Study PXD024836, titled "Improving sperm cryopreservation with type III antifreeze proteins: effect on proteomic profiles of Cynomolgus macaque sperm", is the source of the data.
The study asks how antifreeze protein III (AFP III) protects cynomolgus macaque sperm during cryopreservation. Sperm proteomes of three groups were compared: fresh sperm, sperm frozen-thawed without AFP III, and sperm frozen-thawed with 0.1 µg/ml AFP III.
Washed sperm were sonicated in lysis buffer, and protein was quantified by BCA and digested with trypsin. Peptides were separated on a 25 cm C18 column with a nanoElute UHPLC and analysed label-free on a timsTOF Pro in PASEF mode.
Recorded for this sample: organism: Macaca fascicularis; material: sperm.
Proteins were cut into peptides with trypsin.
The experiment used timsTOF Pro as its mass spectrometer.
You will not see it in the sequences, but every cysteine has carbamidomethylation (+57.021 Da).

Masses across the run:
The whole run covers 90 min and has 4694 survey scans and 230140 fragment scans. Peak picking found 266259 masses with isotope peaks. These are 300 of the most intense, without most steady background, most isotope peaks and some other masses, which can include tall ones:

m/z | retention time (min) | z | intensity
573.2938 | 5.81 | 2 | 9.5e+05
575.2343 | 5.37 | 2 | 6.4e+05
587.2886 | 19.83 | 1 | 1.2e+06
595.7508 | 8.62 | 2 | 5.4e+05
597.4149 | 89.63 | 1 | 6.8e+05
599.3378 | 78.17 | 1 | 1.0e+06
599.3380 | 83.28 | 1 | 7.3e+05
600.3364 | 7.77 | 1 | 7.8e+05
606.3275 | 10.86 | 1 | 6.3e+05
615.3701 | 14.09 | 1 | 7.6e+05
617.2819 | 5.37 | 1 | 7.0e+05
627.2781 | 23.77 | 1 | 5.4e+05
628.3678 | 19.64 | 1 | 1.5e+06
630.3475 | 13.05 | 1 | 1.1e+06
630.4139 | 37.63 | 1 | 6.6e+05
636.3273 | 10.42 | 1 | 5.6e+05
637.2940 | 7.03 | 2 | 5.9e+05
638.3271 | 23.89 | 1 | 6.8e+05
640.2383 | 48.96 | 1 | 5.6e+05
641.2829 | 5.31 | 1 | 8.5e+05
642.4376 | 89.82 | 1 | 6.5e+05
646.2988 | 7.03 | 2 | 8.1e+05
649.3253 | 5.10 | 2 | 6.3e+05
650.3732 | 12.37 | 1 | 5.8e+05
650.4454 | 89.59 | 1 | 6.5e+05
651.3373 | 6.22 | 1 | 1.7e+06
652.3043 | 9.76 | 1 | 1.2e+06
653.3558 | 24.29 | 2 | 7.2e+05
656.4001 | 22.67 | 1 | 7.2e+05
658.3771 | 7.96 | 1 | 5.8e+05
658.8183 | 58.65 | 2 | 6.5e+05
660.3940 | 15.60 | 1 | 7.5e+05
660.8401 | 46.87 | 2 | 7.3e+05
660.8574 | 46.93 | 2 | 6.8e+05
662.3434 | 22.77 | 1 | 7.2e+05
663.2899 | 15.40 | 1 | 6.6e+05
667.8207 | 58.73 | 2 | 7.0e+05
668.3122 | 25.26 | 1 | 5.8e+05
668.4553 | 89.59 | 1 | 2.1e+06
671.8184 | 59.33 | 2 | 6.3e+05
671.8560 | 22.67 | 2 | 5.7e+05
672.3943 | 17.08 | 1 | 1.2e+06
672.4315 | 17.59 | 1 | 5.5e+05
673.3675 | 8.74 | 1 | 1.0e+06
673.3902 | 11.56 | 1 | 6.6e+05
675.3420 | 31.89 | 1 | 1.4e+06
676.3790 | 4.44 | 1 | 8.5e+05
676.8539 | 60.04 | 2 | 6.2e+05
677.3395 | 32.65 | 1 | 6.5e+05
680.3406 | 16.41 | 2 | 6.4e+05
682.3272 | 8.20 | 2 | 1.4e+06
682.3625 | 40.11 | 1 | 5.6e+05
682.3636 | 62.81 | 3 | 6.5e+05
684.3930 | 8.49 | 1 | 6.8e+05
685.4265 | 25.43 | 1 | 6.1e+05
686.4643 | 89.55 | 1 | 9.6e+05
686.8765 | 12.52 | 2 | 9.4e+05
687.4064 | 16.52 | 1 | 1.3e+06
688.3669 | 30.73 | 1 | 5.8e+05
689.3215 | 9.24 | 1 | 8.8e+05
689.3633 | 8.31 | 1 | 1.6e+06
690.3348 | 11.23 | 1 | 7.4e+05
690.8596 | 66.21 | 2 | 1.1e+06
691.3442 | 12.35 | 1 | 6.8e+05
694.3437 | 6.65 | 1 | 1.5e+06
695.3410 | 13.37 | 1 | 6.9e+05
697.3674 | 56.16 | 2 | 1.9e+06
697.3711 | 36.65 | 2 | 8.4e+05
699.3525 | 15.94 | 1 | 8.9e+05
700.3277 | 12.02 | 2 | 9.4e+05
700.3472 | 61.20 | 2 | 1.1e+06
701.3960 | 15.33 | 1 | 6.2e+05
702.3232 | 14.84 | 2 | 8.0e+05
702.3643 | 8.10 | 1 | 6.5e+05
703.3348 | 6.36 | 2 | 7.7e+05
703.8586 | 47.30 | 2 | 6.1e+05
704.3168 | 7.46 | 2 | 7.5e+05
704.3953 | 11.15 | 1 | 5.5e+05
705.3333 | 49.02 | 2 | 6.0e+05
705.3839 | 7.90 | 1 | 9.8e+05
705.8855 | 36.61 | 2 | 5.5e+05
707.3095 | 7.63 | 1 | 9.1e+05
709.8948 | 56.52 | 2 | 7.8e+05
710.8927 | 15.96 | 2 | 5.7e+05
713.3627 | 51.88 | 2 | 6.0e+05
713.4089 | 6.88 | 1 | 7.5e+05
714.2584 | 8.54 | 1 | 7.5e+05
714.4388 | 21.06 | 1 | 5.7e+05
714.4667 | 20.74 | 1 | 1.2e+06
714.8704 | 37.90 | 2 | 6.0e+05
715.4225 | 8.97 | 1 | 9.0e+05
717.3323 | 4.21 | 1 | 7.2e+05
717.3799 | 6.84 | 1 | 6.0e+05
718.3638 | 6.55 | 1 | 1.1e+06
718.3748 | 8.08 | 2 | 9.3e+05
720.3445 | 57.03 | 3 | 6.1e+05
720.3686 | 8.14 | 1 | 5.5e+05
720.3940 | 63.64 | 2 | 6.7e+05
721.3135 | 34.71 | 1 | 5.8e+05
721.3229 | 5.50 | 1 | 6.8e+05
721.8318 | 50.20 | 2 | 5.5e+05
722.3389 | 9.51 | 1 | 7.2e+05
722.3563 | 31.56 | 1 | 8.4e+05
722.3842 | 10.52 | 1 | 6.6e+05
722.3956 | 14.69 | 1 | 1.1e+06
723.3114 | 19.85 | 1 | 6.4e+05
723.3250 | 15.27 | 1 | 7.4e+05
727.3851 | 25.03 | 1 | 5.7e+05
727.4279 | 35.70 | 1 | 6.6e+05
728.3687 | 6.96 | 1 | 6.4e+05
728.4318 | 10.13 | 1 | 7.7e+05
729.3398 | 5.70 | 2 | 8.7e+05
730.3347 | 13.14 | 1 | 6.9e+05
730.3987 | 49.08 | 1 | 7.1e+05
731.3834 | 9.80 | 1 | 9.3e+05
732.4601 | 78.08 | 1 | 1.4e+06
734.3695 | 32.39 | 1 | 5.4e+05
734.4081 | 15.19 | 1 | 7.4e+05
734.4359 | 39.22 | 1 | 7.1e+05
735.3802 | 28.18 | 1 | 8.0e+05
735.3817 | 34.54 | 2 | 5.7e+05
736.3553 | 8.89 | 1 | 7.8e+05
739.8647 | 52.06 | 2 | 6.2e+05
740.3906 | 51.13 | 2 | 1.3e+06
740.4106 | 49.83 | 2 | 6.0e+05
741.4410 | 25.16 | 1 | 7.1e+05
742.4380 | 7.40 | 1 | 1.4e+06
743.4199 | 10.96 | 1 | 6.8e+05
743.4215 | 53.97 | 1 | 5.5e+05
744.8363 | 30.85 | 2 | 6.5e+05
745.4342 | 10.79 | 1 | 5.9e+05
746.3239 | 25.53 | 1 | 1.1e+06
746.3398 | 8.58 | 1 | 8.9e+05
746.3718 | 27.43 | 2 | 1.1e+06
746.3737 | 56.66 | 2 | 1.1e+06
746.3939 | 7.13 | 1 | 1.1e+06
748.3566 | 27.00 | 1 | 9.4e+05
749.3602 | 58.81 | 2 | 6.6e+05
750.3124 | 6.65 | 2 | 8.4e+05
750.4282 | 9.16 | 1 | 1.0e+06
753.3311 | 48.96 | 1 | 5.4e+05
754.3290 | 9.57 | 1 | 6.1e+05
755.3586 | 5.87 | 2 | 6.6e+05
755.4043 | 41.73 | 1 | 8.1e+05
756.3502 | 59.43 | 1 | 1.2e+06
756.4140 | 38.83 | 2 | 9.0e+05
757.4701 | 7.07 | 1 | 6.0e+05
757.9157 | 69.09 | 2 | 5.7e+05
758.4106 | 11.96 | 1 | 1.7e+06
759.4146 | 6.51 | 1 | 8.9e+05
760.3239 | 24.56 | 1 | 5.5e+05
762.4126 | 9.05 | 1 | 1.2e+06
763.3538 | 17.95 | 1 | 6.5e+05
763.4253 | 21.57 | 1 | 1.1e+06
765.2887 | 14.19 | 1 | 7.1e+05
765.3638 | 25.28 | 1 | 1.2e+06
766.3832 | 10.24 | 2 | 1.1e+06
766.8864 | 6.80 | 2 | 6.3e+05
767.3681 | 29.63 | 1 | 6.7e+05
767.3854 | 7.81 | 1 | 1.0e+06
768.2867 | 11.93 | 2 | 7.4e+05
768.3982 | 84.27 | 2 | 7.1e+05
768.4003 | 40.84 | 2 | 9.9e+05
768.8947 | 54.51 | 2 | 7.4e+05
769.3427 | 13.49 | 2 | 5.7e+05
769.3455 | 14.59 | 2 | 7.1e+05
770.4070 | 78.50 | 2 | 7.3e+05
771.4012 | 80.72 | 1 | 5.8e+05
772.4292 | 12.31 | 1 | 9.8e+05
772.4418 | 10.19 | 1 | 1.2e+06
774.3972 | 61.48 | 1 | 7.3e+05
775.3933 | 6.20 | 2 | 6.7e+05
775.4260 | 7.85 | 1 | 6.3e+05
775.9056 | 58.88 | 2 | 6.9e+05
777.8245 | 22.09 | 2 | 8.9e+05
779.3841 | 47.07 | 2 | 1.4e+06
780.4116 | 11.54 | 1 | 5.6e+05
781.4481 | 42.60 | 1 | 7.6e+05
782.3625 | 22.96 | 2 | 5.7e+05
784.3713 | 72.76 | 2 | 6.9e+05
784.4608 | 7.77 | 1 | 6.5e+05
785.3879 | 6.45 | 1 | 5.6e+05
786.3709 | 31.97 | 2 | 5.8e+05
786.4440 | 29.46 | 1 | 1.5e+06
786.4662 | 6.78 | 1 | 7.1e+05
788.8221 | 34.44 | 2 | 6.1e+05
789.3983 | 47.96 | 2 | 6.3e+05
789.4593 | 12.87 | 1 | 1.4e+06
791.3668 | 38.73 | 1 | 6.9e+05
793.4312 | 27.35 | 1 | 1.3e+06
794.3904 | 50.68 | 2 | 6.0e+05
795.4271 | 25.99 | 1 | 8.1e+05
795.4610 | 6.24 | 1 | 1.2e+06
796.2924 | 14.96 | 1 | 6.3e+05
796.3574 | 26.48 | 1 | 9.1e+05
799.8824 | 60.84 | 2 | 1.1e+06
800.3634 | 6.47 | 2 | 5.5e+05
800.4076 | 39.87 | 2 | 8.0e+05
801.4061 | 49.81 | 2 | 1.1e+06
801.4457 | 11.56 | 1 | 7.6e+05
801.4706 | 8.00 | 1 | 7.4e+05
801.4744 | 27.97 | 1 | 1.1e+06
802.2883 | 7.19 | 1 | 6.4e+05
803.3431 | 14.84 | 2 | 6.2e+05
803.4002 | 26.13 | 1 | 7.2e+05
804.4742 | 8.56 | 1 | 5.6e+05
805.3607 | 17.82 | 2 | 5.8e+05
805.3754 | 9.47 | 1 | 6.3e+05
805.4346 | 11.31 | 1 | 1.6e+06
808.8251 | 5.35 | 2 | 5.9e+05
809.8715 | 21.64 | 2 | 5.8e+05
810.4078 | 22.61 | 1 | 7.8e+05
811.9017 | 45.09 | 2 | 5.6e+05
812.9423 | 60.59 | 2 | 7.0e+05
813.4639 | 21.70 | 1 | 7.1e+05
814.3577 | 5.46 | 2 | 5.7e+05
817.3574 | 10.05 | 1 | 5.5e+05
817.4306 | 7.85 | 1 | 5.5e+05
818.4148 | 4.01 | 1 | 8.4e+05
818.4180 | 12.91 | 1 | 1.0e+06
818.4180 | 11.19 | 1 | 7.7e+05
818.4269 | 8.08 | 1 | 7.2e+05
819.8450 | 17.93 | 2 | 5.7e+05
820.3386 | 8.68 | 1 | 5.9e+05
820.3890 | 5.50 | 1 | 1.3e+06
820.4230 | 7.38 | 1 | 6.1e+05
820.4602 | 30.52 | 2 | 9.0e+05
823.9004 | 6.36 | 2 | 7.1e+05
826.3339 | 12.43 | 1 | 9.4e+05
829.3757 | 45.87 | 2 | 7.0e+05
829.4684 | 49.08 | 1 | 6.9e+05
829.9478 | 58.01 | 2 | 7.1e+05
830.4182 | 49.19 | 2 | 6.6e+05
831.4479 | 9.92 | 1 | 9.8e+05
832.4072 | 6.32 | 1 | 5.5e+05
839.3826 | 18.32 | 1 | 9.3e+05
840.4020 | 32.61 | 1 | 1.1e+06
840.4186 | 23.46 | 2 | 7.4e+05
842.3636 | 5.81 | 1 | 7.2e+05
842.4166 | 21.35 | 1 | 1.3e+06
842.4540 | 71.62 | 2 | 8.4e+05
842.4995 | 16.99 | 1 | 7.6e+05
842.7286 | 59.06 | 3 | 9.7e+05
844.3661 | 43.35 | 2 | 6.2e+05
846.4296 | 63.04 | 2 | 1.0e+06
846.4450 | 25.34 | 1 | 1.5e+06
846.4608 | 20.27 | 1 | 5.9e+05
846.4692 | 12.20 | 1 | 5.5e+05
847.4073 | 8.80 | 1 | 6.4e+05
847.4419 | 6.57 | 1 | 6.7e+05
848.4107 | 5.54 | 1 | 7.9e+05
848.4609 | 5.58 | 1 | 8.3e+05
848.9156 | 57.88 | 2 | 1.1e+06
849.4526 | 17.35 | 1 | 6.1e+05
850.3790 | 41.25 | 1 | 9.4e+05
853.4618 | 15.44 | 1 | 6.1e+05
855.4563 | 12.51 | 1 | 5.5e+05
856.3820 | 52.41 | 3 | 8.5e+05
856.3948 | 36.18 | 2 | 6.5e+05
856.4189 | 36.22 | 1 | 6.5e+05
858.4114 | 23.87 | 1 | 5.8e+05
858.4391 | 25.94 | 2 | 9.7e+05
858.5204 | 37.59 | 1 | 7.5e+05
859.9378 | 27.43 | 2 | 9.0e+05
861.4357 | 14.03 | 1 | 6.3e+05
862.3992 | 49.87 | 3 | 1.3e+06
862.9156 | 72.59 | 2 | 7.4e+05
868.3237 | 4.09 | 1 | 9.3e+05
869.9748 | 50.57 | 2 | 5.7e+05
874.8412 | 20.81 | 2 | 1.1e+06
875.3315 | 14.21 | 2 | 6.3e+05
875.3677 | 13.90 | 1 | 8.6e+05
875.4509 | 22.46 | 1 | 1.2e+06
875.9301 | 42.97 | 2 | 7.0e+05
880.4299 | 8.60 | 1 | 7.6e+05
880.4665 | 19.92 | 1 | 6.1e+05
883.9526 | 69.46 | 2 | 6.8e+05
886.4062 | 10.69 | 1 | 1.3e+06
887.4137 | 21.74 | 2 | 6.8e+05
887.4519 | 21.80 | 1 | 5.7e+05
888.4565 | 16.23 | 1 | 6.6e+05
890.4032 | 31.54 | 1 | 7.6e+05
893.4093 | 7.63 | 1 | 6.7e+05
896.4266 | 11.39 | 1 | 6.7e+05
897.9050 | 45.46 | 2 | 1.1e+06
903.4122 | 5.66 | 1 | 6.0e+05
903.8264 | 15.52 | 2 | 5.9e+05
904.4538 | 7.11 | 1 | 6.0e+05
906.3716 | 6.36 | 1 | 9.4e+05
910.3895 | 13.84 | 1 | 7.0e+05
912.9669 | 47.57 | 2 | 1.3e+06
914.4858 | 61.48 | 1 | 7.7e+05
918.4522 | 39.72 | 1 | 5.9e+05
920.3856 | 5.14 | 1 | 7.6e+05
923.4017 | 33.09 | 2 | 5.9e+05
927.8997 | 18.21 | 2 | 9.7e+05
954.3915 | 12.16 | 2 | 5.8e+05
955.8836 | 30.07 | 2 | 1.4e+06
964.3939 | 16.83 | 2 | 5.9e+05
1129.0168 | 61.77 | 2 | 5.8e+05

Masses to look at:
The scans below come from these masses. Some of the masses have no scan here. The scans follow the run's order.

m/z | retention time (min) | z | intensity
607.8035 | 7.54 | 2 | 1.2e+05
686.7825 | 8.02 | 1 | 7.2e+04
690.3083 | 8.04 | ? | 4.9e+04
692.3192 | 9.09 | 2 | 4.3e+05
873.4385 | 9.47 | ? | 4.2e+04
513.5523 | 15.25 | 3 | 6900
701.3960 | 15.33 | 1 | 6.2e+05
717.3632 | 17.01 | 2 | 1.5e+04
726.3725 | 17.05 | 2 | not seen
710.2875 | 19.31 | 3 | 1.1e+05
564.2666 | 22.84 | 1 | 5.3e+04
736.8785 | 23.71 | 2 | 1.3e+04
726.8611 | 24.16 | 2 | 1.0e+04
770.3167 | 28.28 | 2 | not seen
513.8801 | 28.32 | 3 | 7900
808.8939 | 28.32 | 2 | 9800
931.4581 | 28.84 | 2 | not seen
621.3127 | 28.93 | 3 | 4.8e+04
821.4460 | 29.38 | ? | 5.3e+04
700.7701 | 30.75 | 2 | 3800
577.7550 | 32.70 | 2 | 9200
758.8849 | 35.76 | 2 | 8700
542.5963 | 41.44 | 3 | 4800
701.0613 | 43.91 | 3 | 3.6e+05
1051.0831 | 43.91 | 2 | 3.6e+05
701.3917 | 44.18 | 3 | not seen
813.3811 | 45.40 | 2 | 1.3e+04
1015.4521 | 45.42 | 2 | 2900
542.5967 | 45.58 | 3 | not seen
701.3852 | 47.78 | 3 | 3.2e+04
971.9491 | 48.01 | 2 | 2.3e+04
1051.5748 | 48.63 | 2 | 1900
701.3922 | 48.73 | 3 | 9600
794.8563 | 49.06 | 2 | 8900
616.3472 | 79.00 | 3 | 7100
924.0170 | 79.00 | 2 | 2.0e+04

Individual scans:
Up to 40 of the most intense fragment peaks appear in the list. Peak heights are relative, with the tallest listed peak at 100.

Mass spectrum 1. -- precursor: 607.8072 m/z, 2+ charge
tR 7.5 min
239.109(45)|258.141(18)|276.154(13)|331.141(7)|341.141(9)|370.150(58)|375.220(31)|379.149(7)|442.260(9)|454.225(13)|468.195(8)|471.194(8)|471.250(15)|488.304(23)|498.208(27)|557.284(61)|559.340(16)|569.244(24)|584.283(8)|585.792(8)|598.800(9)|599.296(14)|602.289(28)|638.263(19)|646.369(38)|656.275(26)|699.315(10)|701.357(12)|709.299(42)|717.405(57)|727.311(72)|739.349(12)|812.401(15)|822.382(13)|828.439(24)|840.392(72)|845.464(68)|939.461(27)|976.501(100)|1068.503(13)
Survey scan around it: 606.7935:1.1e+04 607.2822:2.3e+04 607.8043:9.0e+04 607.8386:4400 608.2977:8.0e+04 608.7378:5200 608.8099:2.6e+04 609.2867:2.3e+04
Best match: THMQASALVEK (99%)
Peak annotations: {"239.109": "b_2+", "258.141": "y_2-H2O+", "276.154": "y_2+", "331.141": "internal-MQA", "370.150": "b_3+", "375.220": "y_3+", "468.195": "internal-HMQA", "488.304": "y_4+", "498.208": "b_4+", "557.284": "y_10++", "559.340": "y_5+", "569.244": "b_5+", "598.800": "precursor-H2O++", "599.296": "precursor-NH3++", "638.263": "b_6-H2O+", "646.369": "y_6+", "656.275": "b_6+", "699.315": "a_7+", "709.299": "b_7-H2O+", "717.405": "y_7+", "727.311": "b_7+", "812.401": "a_8+", "822.382": "b_8-H2O+", "828.439": "y_8-NH3+", "840.392": "b_8+", "845.464": "y_8+", "939.461": "b_9+", "976.501": "y_9+", "1068.503": "b_10+"}

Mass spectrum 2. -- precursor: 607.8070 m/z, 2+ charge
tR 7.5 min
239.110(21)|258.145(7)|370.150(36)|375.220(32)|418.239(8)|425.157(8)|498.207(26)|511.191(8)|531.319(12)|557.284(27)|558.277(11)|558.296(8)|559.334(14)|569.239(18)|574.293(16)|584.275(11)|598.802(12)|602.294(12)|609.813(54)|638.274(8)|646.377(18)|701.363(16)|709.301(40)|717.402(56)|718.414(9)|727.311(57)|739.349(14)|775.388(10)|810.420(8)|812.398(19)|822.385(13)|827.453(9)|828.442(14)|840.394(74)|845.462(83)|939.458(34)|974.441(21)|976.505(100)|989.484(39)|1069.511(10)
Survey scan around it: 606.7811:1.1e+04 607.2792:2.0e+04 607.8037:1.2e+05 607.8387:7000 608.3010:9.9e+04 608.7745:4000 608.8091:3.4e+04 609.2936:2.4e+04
The same precursor as scan 1 and at about the same time. The peaks in common include scan 1's b_9+, y_3+, y_5+, y_6+, y_7+, y_8+, y_9+ and y_10++.
Best match: THMQASALVEK (99%)
Peak annotations: {"239.110": "b_2+", "258.145": "y_2-H2O+", "370.150": "b_3+", "375.220": "y_3+", "498.207": "b_4+", "557.284": "y_10++", "559.334": "y_5+", "569.239": "b_5+", "598.802": "precursor-H2O++", "646.377": "y_6+", "709.301": "b_7-H2O+", "717.402": "y_7+", "727.311": "b_7+", "812.398": "a_8+", "822.385": "b_8-H2O+", "827.453": "y_8-H2O+", "828.442": "y_8-NH3+", "840.394": "b_8+", "845.462": "y_8+", "939.458": "b_9+", "976.505": "y_9+"}

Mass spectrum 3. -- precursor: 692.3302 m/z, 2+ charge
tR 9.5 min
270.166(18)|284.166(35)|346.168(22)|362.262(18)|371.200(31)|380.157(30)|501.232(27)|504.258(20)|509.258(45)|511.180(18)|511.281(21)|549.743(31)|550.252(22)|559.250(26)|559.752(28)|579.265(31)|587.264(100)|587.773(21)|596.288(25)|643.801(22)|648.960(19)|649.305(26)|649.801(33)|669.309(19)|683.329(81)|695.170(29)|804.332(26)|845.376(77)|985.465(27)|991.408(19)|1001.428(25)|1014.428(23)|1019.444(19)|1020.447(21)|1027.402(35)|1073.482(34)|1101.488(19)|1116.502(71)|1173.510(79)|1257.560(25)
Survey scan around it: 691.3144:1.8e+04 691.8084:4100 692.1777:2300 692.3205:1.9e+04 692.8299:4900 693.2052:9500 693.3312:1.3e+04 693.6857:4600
Best match: PIGPSSSYSHSHK (99%)
Peak annotations: {"284.166": "y_2+", "371.200": "y_3+", "501.232": "y_9-H2O++", "549.743": "y_10-H2O++", "587.264": "y_11++", "643.801": "y_12++", "683.329": "precursor-H2O++", "845.376": "y_7+", "1001.428": "y_9-H2O+", "1019.444": "y_9+", "1020.447": "y_9+ isotope", "1116.502": "y_10+", "1173.510": "y_11+"}

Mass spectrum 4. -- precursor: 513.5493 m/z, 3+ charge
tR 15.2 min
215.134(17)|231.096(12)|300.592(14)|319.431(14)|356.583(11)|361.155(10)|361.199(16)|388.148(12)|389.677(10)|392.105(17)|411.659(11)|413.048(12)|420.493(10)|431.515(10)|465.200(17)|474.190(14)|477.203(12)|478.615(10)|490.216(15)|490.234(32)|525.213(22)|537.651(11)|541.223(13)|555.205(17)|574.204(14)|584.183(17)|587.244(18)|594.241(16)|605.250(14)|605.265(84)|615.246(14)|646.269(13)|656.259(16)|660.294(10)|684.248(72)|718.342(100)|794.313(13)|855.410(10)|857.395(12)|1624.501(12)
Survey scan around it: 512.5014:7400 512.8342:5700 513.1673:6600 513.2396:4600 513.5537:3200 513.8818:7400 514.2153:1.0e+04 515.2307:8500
Best match: QHFCE[-18.0106]HIDEWR (70%)
Peak annotations: {"361.199": "y_2+", "477.203": "internal-E[-18.0106]HID", "490.234": "y_3+", "525.213": "b_8++", "555.205": "b_4-H2O+", "587.244": "y_4-H2O+", "605.265": "y_4+", "656.259": "a_5+", "684.248": "b_5+", "718.342": "y_5+", "855.410": "y_6+"}

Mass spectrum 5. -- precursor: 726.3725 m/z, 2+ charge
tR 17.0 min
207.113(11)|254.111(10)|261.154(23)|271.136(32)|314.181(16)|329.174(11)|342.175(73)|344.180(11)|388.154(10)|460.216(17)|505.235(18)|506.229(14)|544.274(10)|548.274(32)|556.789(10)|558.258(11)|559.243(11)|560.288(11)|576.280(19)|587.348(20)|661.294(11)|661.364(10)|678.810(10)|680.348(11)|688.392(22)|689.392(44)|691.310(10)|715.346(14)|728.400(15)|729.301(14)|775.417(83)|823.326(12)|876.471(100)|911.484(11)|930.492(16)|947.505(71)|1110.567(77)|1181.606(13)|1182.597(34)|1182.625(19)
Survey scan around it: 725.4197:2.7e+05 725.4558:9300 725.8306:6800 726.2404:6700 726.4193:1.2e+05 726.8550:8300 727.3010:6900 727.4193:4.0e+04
Best match: GNVAYATSTGGIVNK (99%)
Peak annotations: {"254.111": "b_3-NH3+", "261.154": "y_2+", "271.136": "b_3+", "314.181": "a_4+", "342.175": "b_4+", "505.235": "b_5+", "548.274": "a_6+", "558.258": "b_6-H2O+", "559.243": "b_6-NH3+", "576.280": "b_6+", "587.348": "y_6+", "688.392": "y_7+", "775.417": "y_8+", "876.471": "y_9+", "930.492": "y_10-NH3+", "947.505": "y_10+", "1110.567": "y_11+", "1181.606": "y_12+"}

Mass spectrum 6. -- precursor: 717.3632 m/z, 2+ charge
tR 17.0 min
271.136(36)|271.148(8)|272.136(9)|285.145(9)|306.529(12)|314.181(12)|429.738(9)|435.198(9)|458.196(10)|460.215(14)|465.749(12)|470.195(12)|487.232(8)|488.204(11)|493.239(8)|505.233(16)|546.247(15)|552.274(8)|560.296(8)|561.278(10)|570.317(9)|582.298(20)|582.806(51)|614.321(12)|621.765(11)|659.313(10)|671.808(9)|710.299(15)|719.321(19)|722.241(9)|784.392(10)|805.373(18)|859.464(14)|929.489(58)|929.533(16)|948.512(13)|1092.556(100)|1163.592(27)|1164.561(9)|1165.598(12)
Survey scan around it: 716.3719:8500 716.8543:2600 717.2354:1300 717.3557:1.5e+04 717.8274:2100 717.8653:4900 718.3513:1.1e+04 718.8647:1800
Best match: GNVAYATST[-18.0106]GGIVNK (15%); or GNVAYAT[-18.0106]STGGIVNK (15%); or GNVAYATS[-18.0106]TGGIVNK (10%)
Peak annotations for the first candidate: {"271.136": "b_3+", "429.738": "y_9++", "488.204": "b_5-NH3+", "505.233": "b_5+", "570.317": "y_6-NH3+", "582.298": "y_12++", "659.313": "b_7-H2O+", "929.489": "y_10+", "1092.556": "y_11+", "1163.592": "y_12+"}

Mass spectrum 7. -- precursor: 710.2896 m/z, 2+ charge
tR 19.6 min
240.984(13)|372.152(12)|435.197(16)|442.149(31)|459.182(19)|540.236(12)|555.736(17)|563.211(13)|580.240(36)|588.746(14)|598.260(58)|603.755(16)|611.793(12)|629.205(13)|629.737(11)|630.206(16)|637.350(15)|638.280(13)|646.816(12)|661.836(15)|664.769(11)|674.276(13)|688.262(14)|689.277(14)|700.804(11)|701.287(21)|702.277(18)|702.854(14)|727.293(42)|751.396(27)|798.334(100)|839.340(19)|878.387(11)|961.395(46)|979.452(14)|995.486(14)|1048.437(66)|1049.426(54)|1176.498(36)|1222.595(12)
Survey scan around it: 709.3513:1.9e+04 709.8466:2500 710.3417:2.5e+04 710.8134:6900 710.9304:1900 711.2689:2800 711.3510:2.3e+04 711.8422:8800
Best match: NEQSYAEYMER (99%)
Peak annotations: {"372.152": "b_3+", "435.197": "y_3+", "442.149": "b_4-NH3+", "459.182": "b_4+", "580.240": "y_9-NH3++", "588.746": "y_9++", "598.260": "y_4+", "701.287": "precursor-H2O++", "727.293": "y_5+", "798.334": "y_6+", "961.395": "y_7+", "1048.437": "y_8+", "1176.498": "y_9+"}

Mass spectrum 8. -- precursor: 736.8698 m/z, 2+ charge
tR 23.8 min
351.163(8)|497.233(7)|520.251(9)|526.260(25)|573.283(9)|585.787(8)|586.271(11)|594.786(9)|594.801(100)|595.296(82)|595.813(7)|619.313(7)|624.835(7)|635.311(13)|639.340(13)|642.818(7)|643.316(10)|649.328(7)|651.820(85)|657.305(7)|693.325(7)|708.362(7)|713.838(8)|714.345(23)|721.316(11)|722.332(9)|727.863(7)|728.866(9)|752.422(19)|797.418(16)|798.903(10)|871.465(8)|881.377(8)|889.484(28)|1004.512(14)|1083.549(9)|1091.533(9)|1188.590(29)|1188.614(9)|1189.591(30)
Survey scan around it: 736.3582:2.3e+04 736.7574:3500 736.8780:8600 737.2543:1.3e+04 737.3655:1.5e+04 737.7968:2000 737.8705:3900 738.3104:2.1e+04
Best match: GINPSDHLITSYR (99%)
Peak annotations: {"526.260": "y_4+", "585.787": "y_10-H2O++", "594.801": "y_10++", "639.340": "y_5+", "642.818": "y_11-H2O++", "643.316": "y_11-NH3++", "651.820": "y_11++", "693.325": "a_7+", "708.362": "y_12++", "721.316": "b_7+", "727.863": "precursor-H2O++", "752.422": "y_6+", "871.465": "y_7-H2O+", "889.484": "y_7+", "1004.512": "y_8+", "1091.533": "y_9+", "1188.590": "y_10+", "1189.591": "y_10+ isotope"}

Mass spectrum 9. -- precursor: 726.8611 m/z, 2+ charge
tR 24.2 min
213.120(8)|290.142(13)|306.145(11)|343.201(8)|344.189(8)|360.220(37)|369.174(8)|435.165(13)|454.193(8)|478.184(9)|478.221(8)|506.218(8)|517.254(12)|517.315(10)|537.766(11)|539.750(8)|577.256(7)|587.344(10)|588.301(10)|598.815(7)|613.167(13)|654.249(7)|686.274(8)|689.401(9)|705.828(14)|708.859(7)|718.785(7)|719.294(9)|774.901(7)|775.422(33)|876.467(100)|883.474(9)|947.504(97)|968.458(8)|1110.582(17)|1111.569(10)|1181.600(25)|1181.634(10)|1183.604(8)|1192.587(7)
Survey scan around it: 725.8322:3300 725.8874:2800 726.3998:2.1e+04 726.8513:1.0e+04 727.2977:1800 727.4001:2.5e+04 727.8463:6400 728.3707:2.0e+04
Relative to scan 5, the neutral mass is about 0.98 Da heavier. Recurring here: scan 5's y_6+, y_8+, y_9+, y_10+ and y_12+. Shifted by that mass: scan 5's b_5+ to 506.218, b_6+ to 577.256.
Best match: GN[+0.9840]VAYATSTGGIVNK (95%)
Peak annotations: {"360.220": "y_3+", "478.221": "a_5+", "506.218": "b_5+", "577.256": "b_6+", "587.344": "y_6+", "775.422": "y_8+", "876.467": "y_9+", "947.504": "y_10+", "1181.600": "y_12+"}

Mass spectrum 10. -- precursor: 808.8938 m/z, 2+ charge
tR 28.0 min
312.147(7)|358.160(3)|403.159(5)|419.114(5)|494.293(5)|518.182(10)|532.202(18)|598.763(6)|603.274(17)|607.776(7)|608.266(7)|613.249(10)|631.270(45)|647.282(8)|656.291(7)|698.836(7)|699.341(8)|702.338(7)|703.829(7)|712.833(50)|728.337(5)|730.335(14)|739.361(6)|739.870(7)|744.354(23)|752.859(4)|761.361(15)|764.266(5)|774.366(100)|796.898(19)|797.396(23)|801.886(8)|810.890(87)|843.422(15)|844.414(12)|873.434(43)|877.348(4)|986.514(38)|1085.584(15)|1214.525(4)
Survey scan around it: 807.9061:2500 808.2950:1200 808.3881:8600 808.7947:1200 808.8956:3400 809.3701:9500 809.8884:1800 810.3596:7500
Best match: ICEEVIVPESTNAR (90%)
Peak annotations: {"358.160": "internal-EEV", "403.159": "b_3+", "532.202": "b_4+", "603.274": "a_5+", "631.270": "b_5+", "744.354": "b_6+", "774.366": "y_7+", "843.422": "b_7+", "873.434": "y_8+", "986.514": "y_9+", "1085.584": "y_10+"}

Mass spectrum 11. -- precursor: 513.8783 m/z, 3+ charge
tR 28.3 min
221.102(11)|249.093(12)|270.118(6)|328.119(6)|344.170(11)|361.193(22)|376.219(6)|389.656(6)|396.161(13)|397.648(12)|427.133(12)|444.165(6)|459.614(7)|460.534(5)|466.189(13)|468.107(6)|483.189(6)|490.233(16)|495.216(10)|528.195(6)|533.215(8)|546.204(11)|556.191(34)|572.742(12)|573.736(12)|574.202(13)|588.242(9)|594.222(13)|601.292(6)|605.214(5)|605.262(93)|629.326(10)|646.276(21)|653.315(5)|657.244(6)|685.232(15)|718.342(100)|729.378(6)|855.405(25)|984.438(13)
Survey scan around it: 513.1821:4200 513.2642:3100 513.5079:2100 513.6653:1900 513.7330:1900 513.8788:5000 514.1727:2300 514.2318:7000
Best match: [-17.0265]-QHFCEHIDEWR (99%)
Peak annotations: {"221.102": "a_2+", "249.093": "b_2+", "344.170": "y_2-NH3+", "361.193": "y_2+", "396.161": "b_3+", "427.133": "internal-CEH", "490.233": "y_3+", "495.216": "internal-EHID", "528.195": "a_4+", "556.191": "b_4+", "572.742": "y_8++", "574.202": "internal-HFCE", "588.242": "y_4-NH3+", "605.262": "y_4+", "646.276": "y_9++", "685.232": "b_5+", "718.342": "y_5+", "855.405": "y_6+", "984.438": "y_7+"}

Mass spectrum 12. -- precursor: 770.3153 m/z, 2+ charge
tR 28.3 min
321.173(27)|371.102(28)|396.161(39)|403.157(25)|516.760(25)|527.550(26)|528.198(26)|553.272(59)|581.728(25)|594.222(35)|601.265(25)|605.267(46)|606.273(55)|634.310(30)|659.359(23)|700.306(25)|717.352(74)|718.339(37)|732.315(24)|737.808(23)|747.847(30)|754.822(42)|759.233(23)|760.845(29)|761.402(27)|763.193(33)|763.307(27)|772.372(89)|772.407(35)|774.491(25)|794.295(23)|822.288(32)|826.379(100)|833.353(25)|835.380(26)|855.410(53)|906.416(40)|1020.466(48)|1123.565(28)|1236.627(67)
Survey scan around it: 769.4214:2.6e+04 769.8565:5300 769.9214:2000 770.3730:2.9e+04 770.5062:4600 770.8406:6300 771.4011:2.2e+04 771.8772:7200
Same neutral mass as scan 11, in a different charge state and at about the same time. Recurring here: that scan's b_3+, y_4+, y_5+ and y_6+.
Best match: [-17.0265]-QHFCEHIDEWR (90%)
Peak annotations: {"396.161": "b_3+", "605.267": "y_4+", "718.339": "y_5+", "794.295": "a_6+", "822.288": "b_6+", "855.410": "y_6+"}

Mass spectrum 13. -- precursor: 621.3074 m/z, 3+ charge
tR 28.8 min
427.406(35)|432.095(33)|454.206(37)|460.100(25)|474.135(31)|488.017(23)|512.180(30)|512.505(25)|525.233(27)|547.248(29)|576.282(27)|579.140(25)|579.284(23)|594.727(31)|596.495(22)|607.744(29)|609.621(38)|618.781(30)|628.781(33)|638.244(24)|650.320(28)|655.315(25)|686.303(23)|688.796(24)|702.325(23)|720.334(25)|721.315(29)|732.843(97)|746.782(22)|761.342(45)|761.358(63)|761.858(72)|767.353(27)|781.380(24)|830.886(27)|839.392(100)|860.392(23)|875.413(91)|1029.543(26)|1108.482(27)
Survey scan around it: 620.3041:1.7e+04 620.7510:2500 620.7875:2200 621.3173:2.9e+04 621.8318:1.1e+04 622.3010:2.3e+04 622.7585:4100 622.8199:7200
Best match: LAGVGVEHEHLVDCAQK (75%)
Peak annotations: {"618.781": "y_10++", "702.325": "y_6-H2O+", "720.334": "y_6+", "732.843": "y_12++", "761.358": "y_13++", "761.858": "y_13++ isotope", "830.886": "y_15-NH3++", "839.392": "y_15++"}

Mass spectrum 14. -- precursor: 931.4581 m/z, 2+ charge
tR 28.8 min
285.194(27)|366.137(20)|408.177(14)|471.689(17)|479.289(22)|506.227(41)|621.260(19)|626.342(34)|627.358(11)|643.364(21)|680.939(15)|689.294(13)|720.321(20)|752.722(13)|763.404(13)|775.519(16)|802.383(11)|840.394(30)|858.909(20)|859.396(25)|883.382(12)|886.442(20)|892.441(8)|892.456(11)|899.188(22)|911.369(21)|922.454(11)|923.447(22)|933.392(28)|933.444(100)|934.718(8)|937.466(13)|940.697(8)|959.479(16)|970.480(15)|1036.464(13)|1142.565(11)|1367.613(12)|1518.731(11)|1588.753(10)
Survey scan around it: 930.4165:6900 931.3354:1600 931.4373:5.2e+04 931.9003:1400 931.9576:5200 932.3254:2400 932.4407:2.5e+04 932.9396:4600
Best match: LAGVGVEHEHLVDCAQK (80%)
Peak annotations: {"479.289": "b_6-H2O+", "506.227": "y_4+", "621.260": "y_5+", "626.342": "b_7+", "720.321": "y_6+", "763.404": "b_8+", "802.383": "y_14-NH3++", "892.456": "b_9+", "922.454": "precursor-H2O++", "970.480": "y_8+", "1142.565": "b_11+"}

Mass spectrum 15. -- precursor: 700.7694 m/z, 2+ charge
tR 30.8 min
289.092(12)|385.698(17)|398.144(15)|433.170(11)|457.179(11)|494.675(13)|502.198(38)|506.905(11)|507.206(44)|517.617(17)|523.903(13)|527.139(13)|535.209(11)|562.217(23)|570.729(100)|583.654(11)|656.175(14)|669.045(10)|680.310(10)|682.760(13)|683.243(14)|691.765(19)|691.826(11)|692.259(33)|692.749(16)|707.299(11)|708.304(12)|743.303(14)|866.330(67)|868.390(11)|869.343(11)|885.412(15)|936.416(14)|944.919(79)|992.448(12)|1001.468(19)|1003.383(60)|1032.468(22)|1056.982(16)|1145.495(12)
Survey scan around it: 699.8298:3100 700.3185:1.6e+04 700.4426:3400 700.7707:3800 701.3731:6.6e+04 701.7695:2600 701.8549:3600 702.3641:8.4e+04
Best match: MEHHCNNSTDR (55%)
Peak annotations: {"398.144": "b_3+", "502.198": "y_8++", "507.206": "a_4+", "535.209": "b_4+", "562.217": "y_9-NH3++", "570.729": "y_9++", "691.765": "precursor-H2O++", "692.259": "precursor-NH3++", "866.330": "y_7+", "1003.383": "y_8+"}

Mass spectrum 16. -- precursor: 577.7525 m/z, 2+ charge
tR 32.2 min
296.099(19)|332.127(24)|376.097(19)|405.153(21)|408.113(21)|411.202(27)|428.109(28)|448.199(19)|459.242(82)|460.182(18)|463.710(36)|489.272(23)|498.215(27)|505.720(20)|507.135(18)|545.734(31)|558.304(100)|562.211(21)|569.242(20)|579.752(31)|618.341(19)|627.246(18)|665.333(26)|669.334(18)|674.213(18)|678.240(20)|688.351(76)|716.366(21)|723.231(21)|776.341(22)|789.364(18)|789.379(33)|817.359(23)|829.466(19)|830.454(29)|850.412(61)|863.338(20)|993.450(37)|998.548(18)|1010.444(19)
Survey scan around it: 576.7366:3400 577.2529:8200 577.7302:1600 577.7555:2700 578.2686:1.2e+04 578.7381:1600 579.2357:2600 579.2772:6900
Best match: GSCYEVHFR (98%)
Peak annotations: {"459.242": "y_3+", "505.720": "y_7++", "558.304": "y_4+", "569.242": "precursor-NH3++", "669.334": "y_5-H2O+", "678.240": "b_6-H2O+", "850.412": "y_6+", "1010.444": "y_7+"}

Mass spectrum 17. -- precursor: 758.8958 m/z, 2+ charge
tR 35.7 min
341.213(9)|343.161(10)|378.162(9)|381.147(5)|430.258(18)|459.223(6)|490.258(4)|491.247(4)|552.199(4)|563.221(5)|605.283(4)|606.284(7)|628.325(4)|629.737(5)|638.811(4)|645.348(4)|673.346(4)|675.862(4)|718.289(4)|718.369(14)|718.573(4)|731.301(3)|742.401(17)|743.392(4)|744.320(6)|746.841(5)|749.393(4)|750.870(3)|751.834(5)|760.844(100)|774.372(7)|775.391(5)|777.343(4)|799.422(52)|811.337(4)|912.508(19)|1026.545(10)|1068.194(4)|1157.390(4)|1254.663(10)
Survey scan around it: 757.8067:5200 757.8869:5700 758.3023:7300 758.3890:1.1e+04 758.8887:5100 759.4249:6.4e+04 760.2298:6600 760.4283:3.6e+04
Best match: YVDLNLGPSQPSVK (99%)
Peak annotations: {"341.213": "internal-LNL", "378.162": "b_3+", "430.258": "y_4+", "491.247": "b_4+", "605.283": "b_5+", "628.325": "y_6-NH3+", "645.348": "y_6+", "718.369": "b_6+", "742.401": "y_7+", "775.391": "b_7+", "799.422": "y_8+", "912.508": "y_9+", "1026.545": "y_10+", "1254.663": "y_12+"}

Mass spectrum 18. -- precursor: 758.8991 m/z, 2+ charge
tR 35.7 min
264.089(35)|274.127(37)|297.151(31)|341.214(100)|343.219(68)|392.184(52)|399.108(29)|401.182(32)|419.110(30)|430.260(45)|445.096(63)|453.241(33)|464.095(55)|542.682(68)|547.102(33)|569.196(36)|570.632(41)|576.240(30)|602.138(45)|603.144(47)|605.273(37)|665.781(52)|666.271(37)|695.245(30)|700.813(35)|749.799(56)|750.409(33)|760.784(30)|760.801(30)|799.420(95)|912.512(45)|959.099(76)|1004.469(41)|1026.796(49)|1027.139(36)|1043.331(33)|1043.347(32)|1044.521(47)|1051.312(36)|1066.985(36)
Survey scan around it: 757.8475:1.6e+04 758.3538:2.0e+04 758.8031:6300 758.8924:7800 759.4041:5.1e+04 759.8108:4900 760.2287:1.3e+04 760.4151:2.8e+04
The same precursor as scan 17 and at about the same time. Recurring here: scan 17's y_4+, y_8+ and y_9+.
Best match: YVDLNLGPSQPSVK (60%)
Peak annotations: {"430.260": "y_4+", "799.420": "y_8+", "912.512": "y_9+"}

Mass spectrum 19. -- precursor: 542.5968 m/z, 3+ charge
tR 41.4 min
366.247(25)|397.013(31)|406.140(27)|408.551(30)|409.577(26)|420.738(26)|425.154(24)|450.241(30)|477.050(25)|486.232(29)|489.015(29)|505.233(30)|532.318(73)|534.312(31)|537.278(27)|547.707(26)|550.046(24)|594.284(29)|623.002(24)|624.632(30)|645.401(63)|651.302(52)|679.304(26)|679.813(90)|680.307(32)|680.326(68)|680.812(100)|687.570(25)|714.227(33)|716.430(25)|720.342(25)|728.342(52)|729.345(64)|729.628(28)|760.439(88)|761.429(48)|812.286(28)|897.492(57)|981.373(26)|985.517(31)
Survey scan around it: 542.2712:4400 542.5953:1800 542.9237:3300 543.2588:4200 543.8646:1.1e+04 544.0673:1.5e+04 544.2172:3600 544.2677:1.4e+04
Best match: LGPGDDSSHDLMLLR (99%)
Peak annotations: {"532.318": "y_4+", "645.401": "y_5+", "651.302": "y_11++", "679.813": "y_12++", "728.342": "y_13++", "760.439": "y_6+", "897.492": "y_7+", "981.373": "b_10+"}

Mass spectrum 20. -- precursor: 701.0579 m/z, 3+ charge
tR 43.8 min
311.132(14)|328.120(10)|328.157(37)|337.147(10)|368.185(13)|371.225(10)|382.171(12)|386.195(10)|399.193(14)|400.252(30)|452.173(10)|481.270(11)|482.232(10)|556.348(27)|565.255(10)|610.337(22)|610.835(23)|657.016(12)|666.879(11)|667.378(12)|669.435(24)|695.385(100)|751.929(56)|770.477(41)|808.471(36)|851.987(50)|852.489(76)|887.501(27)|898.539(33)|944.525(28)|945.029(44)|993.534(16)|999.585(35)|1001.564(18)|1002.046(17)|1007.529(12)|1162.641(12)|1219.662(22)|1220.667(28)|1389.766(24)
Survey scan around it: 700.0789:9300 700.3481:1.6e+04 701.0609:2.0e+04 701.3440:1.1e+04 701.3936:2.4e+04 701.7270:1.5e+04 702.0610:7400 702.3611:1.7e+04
Best match: VNNASLIGLGYTQTLRPGVK (99%)
Peak annotations: {"311.132": "b_3-NH3+", "328.157": "b_3+", "371.225": "internal-SLIG", "382.171": "b_4-NH3+", "386.195": "internal-NASL", "399.193": "b_4+", "400.252": "y_4+", "556.348": "y_5+", "610.337": "y_11++", "610.835": "y_11++ isotope", "666.879": "y_12++", "667.378": "y_12++ isotope", "669.435": "y_6+", "695.385": "y_13++", "751.929": "y_14++", "770.477": "y_7+", "808.471": "y_15++", "851.987": "y_16++", "852.489": "y_16++ isotope", "887.501": "y_17++", "898.539": "y_8+", "944.525": "y_18++", "945.029": "y_18++ isotope", "999.585": "y_9+", "1162.641": "y_10+", "1219.662": "y_11+", "1220.667": "y_11+ isotope", "1389.766": "y_13+"}

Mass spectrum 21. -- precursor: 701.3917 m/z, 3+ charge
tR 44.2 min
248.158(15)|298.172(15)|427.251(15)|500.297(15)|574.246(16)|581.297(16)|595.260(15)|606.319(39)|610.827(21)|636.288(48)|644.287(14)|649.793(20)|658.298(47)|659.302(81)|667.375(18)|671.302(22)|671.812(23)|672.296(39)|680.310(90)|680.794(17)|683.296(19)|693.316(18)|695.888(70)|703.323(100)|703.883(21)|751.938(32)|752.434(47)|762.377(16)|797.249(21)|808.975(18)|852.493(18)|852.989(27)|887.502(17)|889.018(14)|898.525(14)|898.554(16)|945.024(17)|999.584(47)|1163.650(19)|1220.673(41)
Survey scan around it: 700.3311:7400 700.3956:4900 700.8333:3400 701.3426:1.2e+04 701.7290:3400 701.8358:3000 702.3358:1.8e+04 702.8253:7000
Best match: no confident match

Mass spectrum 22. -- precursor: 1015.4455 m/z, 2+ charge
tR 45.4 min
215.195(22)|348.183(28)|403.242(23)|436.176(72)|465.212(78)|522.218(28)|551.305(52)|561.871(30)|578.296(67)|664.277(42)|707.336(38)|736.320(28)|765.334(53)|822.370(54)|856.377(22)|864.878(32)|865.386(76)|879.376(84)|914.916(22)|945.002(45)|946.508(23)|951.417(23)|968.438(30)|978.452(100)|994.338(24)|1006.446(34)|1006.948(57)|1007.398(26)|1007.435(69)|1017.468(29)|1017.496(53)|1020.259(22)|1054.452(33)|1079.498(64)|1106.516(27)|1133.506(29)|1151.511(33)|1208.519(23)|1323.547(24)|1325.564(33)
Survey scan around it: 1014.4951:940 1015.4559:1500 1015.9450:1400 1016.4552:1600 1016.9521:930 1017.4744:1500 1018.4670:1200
Best match: AMVYLEDETVNTDLCEK (99%)
Peak annotations: {"436.176": "y_3+", "465.212": "b_4+", "578.296": "b_5+", "707.336": "b_6+", "765.334": "y_6+", "822.370": "b_7+", "856.377": "y_14-NH3++", "864.878": "y_14++", "879.376": "y_7+", "951.417": "b_8+", "978.452": "y_8+", "1006.446": "precursor-H2O++", "1006.948": "precursor-NH3++", "1079.498": "y_9+", "1133.506": "b_10-H2O+", "1151.511": "b_10+", "1208.519": "y_10+", "1323.547": "y_11+"}

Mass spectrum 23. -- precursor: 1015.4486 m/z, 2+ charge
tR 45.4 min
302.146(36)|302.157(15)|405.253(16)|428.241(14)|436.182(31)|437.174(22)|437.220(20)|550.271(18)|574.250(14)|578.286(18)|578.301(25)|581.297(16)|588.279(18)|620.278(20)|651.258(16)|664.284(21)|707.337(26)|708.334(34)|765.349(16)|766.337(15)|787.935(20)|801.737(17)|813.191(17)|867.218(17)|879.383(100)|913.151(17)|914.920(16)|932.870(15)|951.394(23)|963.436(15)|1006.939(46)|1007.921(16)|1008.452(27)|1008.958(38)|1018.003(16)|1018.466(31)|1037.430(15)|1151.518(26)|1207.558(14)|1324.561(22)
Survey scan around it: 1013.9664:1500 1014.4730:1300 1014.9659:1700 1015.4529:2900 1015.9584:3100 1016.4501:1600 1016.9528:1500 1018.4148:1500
The same precursor as scan 22 and at about the same time. Recurring here: scan 22's b_5+, b_6+, b_10+, y_3+, y_6+ and y_7+.
Best match: AMVYLEDETVNTDLCEK (99%)
Peak annotations: {"302.157": "b_3+", "436.182": "y_3+", "578.301": "b_5+", "664.284": "y_5+", "707.337": "b_6+", "765.349": "y_6+", "879.383": "y_7+", "951.394": "b_8+", "1006.939": "precursor-NH3++", "1151.518": "b_10+"}

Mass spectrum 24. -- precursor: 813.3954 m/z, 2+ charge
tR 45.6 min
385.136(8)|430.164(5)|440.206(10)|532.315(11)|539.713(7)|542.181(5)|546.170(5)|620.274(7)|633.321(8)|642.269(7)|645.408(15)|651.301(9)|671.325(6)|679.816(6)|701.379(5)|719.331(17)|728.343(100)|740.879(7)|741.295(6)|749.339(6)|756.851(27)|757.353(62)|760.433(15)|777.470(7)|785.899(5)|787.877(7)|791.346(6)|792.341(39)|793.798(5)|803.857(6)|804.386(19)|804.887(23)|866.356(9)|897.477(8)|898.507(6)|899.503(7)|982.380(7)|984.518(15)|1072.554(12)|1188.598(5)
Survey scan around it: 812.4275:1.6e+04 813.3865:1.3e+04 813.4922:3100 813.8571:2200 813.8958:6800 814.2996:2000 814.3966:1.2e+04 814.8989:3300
Same neutral mass as scan 19, at another charge, but 4 min later. The peaks in common include that scan's y_4+, y_5+, y_6+, y_7+, y_11++, y_12++ and y_13++.
Best match: LGPGDDSSHDLMLLR (99%)
Peak annotations: {"440.206": "b_5+", "532.315": "y_4+", "642.269": "b_7+", "645.408": "y_5+", "651.301": "y_11++", "679.816": "y_12++", "719.331": "y_13-H2O++", "728.343": "y_13++", "756.851": "y_14++", "760.433": "y_6+", "804.386": "precursor-H2O++", "804.887": "precursor-NH3++", "866.356": "b_9+", "897.477": "y_7+", "984.518": "y_8+"}

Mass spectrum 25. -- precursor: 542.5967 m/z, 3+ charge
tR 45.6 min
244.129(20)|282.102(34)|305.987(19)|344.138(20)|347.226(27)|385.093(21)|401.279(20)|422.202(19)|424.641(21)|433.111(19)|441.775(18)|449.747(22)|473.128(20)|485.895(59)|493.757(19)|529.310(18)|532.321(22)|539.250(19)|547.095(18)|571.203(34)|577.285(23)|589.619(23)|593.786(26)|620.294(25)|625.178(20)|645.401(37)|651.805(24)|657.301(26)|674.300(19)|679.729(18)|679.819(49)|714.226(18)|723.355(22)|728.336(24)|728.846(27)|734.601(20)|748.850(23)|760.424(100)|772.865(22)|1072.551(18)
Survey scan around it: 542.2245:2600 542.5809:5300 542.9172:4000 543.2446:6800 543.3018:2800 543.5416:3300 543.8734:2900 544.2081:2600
Same precursor as scan 19, but 4 min later. The peaks in common include scan 19's y_4+, y_5+, y_6+, y_12++ and y_13++.
Best match: LGPGDDSSHDLMLLR (99%)
Peak annotations: {"401.279": "y_3+", "422.202": "b_5-H2O+", "485.895": "y_13+++", "532.321": "y_4+", "593.786": "y_10++", "645.401": "y_5+", "679.819": "y_12++", "728.336": "y_13++", "760.424": "y_6+"}

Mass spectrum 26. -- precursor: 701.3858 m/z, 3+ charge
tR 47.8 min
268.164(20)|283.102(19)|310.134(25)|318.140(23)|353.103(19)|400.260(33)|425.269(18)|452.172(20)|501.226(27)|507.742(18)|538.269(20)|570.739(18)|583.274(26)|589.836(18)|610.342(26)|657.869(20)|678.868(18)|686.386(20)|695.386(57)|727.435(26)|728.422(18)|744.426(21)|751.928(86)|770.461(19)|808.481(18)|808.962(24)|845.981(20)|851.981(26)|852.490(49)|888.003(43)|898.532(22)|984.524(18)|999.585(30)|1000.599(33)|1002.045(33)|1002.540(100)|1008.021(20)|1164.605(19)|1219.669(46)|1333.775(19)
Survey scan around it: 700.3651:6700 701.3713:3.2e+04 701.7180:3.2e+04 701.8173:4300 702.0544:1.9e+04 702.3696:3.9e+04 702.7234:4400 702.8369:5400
Best match: VN[+0.9840]NASLIGLGYTQTLRPGVK (30%); or VNN[+0.9840]ASLIGLGYTQTLRPGVK (15%)
Peak annotations for the first candidate: {"400.260": "y_4+", "583.274": "b_6-NH3+", "610.342": "y_11++", "657.869": "y_12-H2O++", "686.386": "y_13-H2O++", "695.386": "y_13++", "751.928": "y_14++", "808.481": "y_15++", "851.981": "y_16++", "852.490": "y_16++ isotope", "898.532": "y_8+", "999.585": "y_9+", "1002.045": "y_19++", "1219.669": "y_11+"}

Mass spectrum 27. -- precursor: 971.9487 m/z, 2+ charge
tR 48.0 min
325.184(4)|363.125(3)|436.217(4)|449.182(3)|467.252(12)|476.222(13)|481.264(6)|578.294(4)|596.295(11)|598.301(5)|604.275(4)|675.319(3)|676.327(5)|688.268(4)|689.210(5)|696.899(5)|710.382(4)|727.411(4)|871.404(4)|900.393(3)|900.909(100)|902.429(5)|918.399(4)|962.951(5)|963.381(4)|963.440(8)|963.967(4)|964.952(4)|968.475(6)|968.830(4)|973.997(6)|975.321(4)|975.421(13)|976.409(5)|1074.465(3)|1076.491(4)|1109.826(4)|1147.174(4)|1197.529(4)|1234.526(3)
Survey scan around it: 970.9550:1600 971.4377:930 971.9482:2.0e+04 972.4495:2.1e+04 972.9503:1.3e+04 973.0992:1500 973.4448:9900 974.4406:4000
Best match: AAPGGLELCVGDQAQDWR (99%)
Peak annotations: {"325.184": "internal-PGGL", "467.252": "b_6+", "476.222": "y_3+", "578.294": "b_7-H2O+", "596.295": "b_7+", "604.275": "y_4+", "675.319": "y_5+", "900.393": "y_7-H2O+", "900.909": "y_16++", "918.399": "y_7+", "962.951": "precursor-H2O++", "963.440": "precursor-NH3++", "968.475": "b_10+", "975.421": "y_8+", "1074.465": "y_9+", "1234.526": "y_10+"}

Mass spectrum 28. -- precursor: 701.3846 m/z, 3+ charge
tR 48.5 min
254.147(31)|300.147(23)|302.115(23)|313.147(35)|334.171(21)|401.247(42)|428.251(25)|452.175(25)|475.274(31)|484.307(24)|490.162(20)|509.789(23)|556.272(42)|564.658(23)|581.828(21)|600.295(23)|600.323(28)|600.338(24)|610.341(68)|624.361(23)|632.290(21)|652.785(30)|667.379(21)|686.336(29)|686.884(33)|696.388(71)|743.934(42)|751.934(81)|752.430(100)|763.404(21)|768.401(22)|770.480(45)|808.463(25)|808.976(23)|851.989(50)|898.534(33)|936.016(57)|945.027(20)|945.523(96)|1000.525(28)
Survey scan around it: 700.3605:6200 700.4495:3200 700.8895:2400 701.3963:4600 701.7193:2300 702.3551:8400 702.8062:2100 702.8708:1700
Best match: none found

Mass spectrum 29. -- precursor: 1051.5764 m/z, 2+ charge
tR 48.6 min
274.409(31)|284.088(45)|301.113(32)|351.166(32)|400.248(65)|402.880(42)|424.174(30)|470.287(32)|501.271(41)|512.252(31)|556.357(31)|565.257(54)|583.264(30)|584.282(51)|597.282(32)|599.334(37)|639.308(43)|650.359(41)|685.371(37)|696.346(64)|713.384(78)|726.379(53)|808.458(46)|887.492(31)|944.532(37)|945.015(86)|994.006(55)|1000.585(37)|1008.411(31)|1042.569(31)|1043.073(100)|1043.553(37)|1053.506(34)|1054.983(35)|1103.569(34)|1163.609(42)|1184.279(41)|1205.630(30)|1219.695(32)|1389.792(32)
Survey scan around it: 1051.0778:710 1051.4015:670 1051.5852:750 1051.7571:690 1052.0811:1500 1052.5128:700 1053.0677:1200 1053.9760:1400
Against scan 20, the neutral mass is about 0.99 Da heavier. The peaks in common include scan 20's y_4+, y_5+, y_13+ and y_18++.
Best match: VN[+0.9840]NASLIGLGYTQTLRPGVK (55%); or VNN[+0.9840]ASLIGLGYTQTLRPGVK (5%)
Peak annotations for the first candidate: {"301.113": "internal-N[+0.9840]NA", "400.248": "y_4+", "556.357": "y_5+", "583.264": "b_6-NH3+", "696.346": "b_7-NH3+", "713.384": "b_7+", "944.532": "y_18++", "1042.569": "precursor-H2O++", "1043.073": "precursor-NH3++", "1103.569": "b_11+", "1219.695": "y_11+", "1389.792": "y_13+"}

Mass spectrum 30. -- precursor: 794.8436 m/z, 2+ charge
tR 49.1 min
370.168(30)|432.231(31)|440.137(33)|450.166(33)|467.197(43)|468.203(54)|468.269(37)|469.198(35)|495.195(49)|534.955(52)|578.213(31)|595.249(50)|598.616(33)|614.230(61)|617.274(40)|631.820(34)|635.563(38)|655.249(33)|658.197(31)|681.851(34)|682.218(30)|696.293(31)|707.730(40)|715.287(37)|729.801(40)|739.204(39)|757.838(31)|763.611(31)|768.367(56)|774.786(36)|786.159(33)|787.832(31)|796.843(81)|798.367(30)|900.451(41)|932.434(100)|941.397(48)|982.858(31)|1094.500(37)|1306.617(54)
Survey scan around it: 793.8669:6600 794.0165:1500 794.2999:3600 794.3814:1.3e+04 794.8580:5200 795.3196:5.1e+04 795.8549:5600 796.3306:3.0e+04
Best match: GD[-18.0106]GPWYYYETIDK (35%)
Peak annotations: {"495.195": "b_5+", "757.838": "y_12-NH3++", "768.367": "y_6+", "1094.500": "y_8+"}

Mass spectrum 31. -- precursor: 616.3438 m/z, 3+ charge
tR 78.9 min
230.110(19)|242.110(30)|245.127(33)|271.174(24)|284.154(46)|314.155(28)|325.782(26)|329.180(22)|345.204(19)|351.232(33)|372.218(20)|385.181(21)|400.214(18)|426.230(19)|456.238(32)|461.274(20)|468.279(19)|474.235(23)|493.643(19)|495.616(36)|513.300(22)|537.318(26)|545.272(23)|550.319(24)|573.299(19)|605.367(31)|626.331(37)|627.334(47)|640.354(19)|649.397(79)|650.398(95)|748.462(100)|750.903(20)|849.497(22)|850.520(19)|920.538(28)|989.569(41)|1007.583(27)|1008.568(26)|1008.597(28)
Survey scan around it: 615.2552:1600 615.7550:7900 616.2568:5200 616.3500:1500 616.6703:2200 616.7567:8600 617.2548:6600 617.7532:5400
Best match: LMVTGAAPVSATVLTFLR (90%)
Peak annotations: {"230.110": "internal-TGA", "245.127": "b_2+", "271.174": "y_2-NH3+", "329.180": "internal-VTGA", "456.238": "internal-PVSAT", "573.299": "b_6+", "626.331": "b_7-H2O+", "649.397": "y_5+", "748.462": "y_6+", "849.497": "y_7+", "920.538": "y_8+", "989.569": "y_9-H2O+", "1007.583": "y_9+"}

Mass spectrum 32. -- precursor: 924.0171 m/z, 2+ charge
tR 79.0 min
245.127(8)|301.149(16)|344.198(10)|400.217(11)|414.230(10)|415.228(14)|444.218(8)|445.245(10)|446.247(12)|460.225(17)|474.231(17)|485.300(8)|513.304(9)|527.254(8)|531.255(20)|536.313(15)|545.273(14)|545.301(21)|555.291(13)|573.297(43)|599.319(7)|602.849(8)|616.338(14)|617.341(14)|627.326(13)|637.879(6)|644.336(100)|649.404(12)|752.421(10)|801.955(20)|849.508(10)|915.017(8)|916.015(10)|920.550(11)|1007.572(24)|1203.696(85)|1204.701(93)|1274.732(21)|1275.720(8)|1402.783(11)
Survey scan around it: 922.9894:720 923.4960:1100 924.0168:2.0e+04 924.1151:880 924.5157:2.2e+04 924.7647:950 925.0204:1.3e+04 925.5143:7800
Same neutral mass as scan 31, in a different charge state and at about the same time. Recurring here: that scan's b_2+, b_6+, y_5+, y_7+, y_8+ and y_9+.
Best match: LMVTGAAPVSATVLTFLR (99%)
Peak annotations: {"245.127": "b_2+", "301.149": "internal-TGAA", "344.198": "b_3+", "445.245": "b_4+", "536.313": "y_4+", "555.291": "b_6-H2O+", "573.297": "b_6+", "616.338": "a_7+", "637.879": "y_12++", "644.336": "b_7+", "649.404": "y_5+", "752.421": "y_15++", "801.955": "y_16++", "849.508": "y_7+", "915.017": "precursor-H2O++", "920.550": "y_8+", "1007.572": "y_9+", "1203.696": "y_11+", "1204.701": "y_11+ isotope", "1274.732": "y_12+", "1402.783": "y_14+"}

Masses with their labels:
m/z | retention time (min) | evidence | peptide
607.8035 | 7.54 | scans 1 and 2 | THMQASALVEK
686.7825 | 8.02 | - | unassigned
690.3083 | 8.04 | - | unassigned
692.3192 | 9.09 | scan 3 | PIGPSSSYSHSHK
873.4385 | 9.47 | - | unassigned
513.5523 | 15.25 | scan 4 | QHFCE[-18.0106]HIDEWR (uncertain)
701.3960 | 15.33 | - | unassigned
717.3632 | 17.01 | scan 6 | GNVAYATST[-18.0106]GGIVNK (only a guess)
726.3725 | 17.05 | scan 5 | GNVAYATSTGGIVNK
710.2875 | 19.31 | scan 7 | NEQSYAEYMER
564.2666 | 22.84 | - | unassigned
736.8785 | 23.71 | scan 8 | GINPSDHLITSYR
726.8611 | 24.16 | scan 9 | GN[+0.9840]VAYATSTGGIVNK
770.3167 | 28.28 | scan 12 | [-17.0265]-QHFCEHIDEWR
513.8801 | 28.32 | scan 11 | [-17.0265]-QHFCEHIDEWR
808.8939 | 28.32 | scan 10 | ICEEVIVPESTNAR
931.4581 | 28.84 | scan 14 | LAGVGVEHEHLVDCAQK (uncertain)
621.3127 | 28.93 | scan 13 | LAGVGVEHEHLVDCAQK (uncertain)
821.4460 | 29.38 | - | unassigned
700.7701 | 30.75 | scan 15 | MEHHCNNSTDR (uncertain)
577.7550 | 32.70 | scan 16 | GSCYEVHFR
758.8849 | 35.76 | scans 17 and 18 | YVDLNLGPSQPSVK
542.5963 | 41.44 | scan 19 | LGPGDDSSHDLMLLR
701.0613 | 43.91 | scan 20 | VNNASLIGLGYTQTLRPGVK
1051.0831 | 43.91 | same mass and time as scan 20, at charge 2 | VNNASLIGLGYTQTLRPGVK
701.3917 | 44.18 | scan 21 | unassigned
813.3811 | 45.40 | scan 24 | LGPGDDSSHDLMLLR
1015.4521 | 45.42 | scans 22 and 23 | AMVYLEDETVNTDLCEK
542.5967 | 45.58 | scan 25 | LGPGDDSSHDLMLLR
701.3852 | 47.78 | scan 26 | VN[+0.9840]NASLIGLGYTQTLRPGVK (only a guess)
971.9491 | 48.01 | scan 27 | AAPGGLELCVGDQAQDWR
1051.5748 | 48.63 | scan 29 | VN[+0.9840]NASLIGLGYTQTLRPGVK (uncertain)
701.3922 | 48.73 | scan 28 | unassigned
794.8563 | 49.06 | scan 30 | GD[-18.0106]GPWYYYETIDK (only a guess)
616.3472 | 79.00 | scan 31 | LMVTGAAPVSATVLTFLR
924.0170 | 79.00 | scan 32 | LMVTGAAPVSATVLTFLR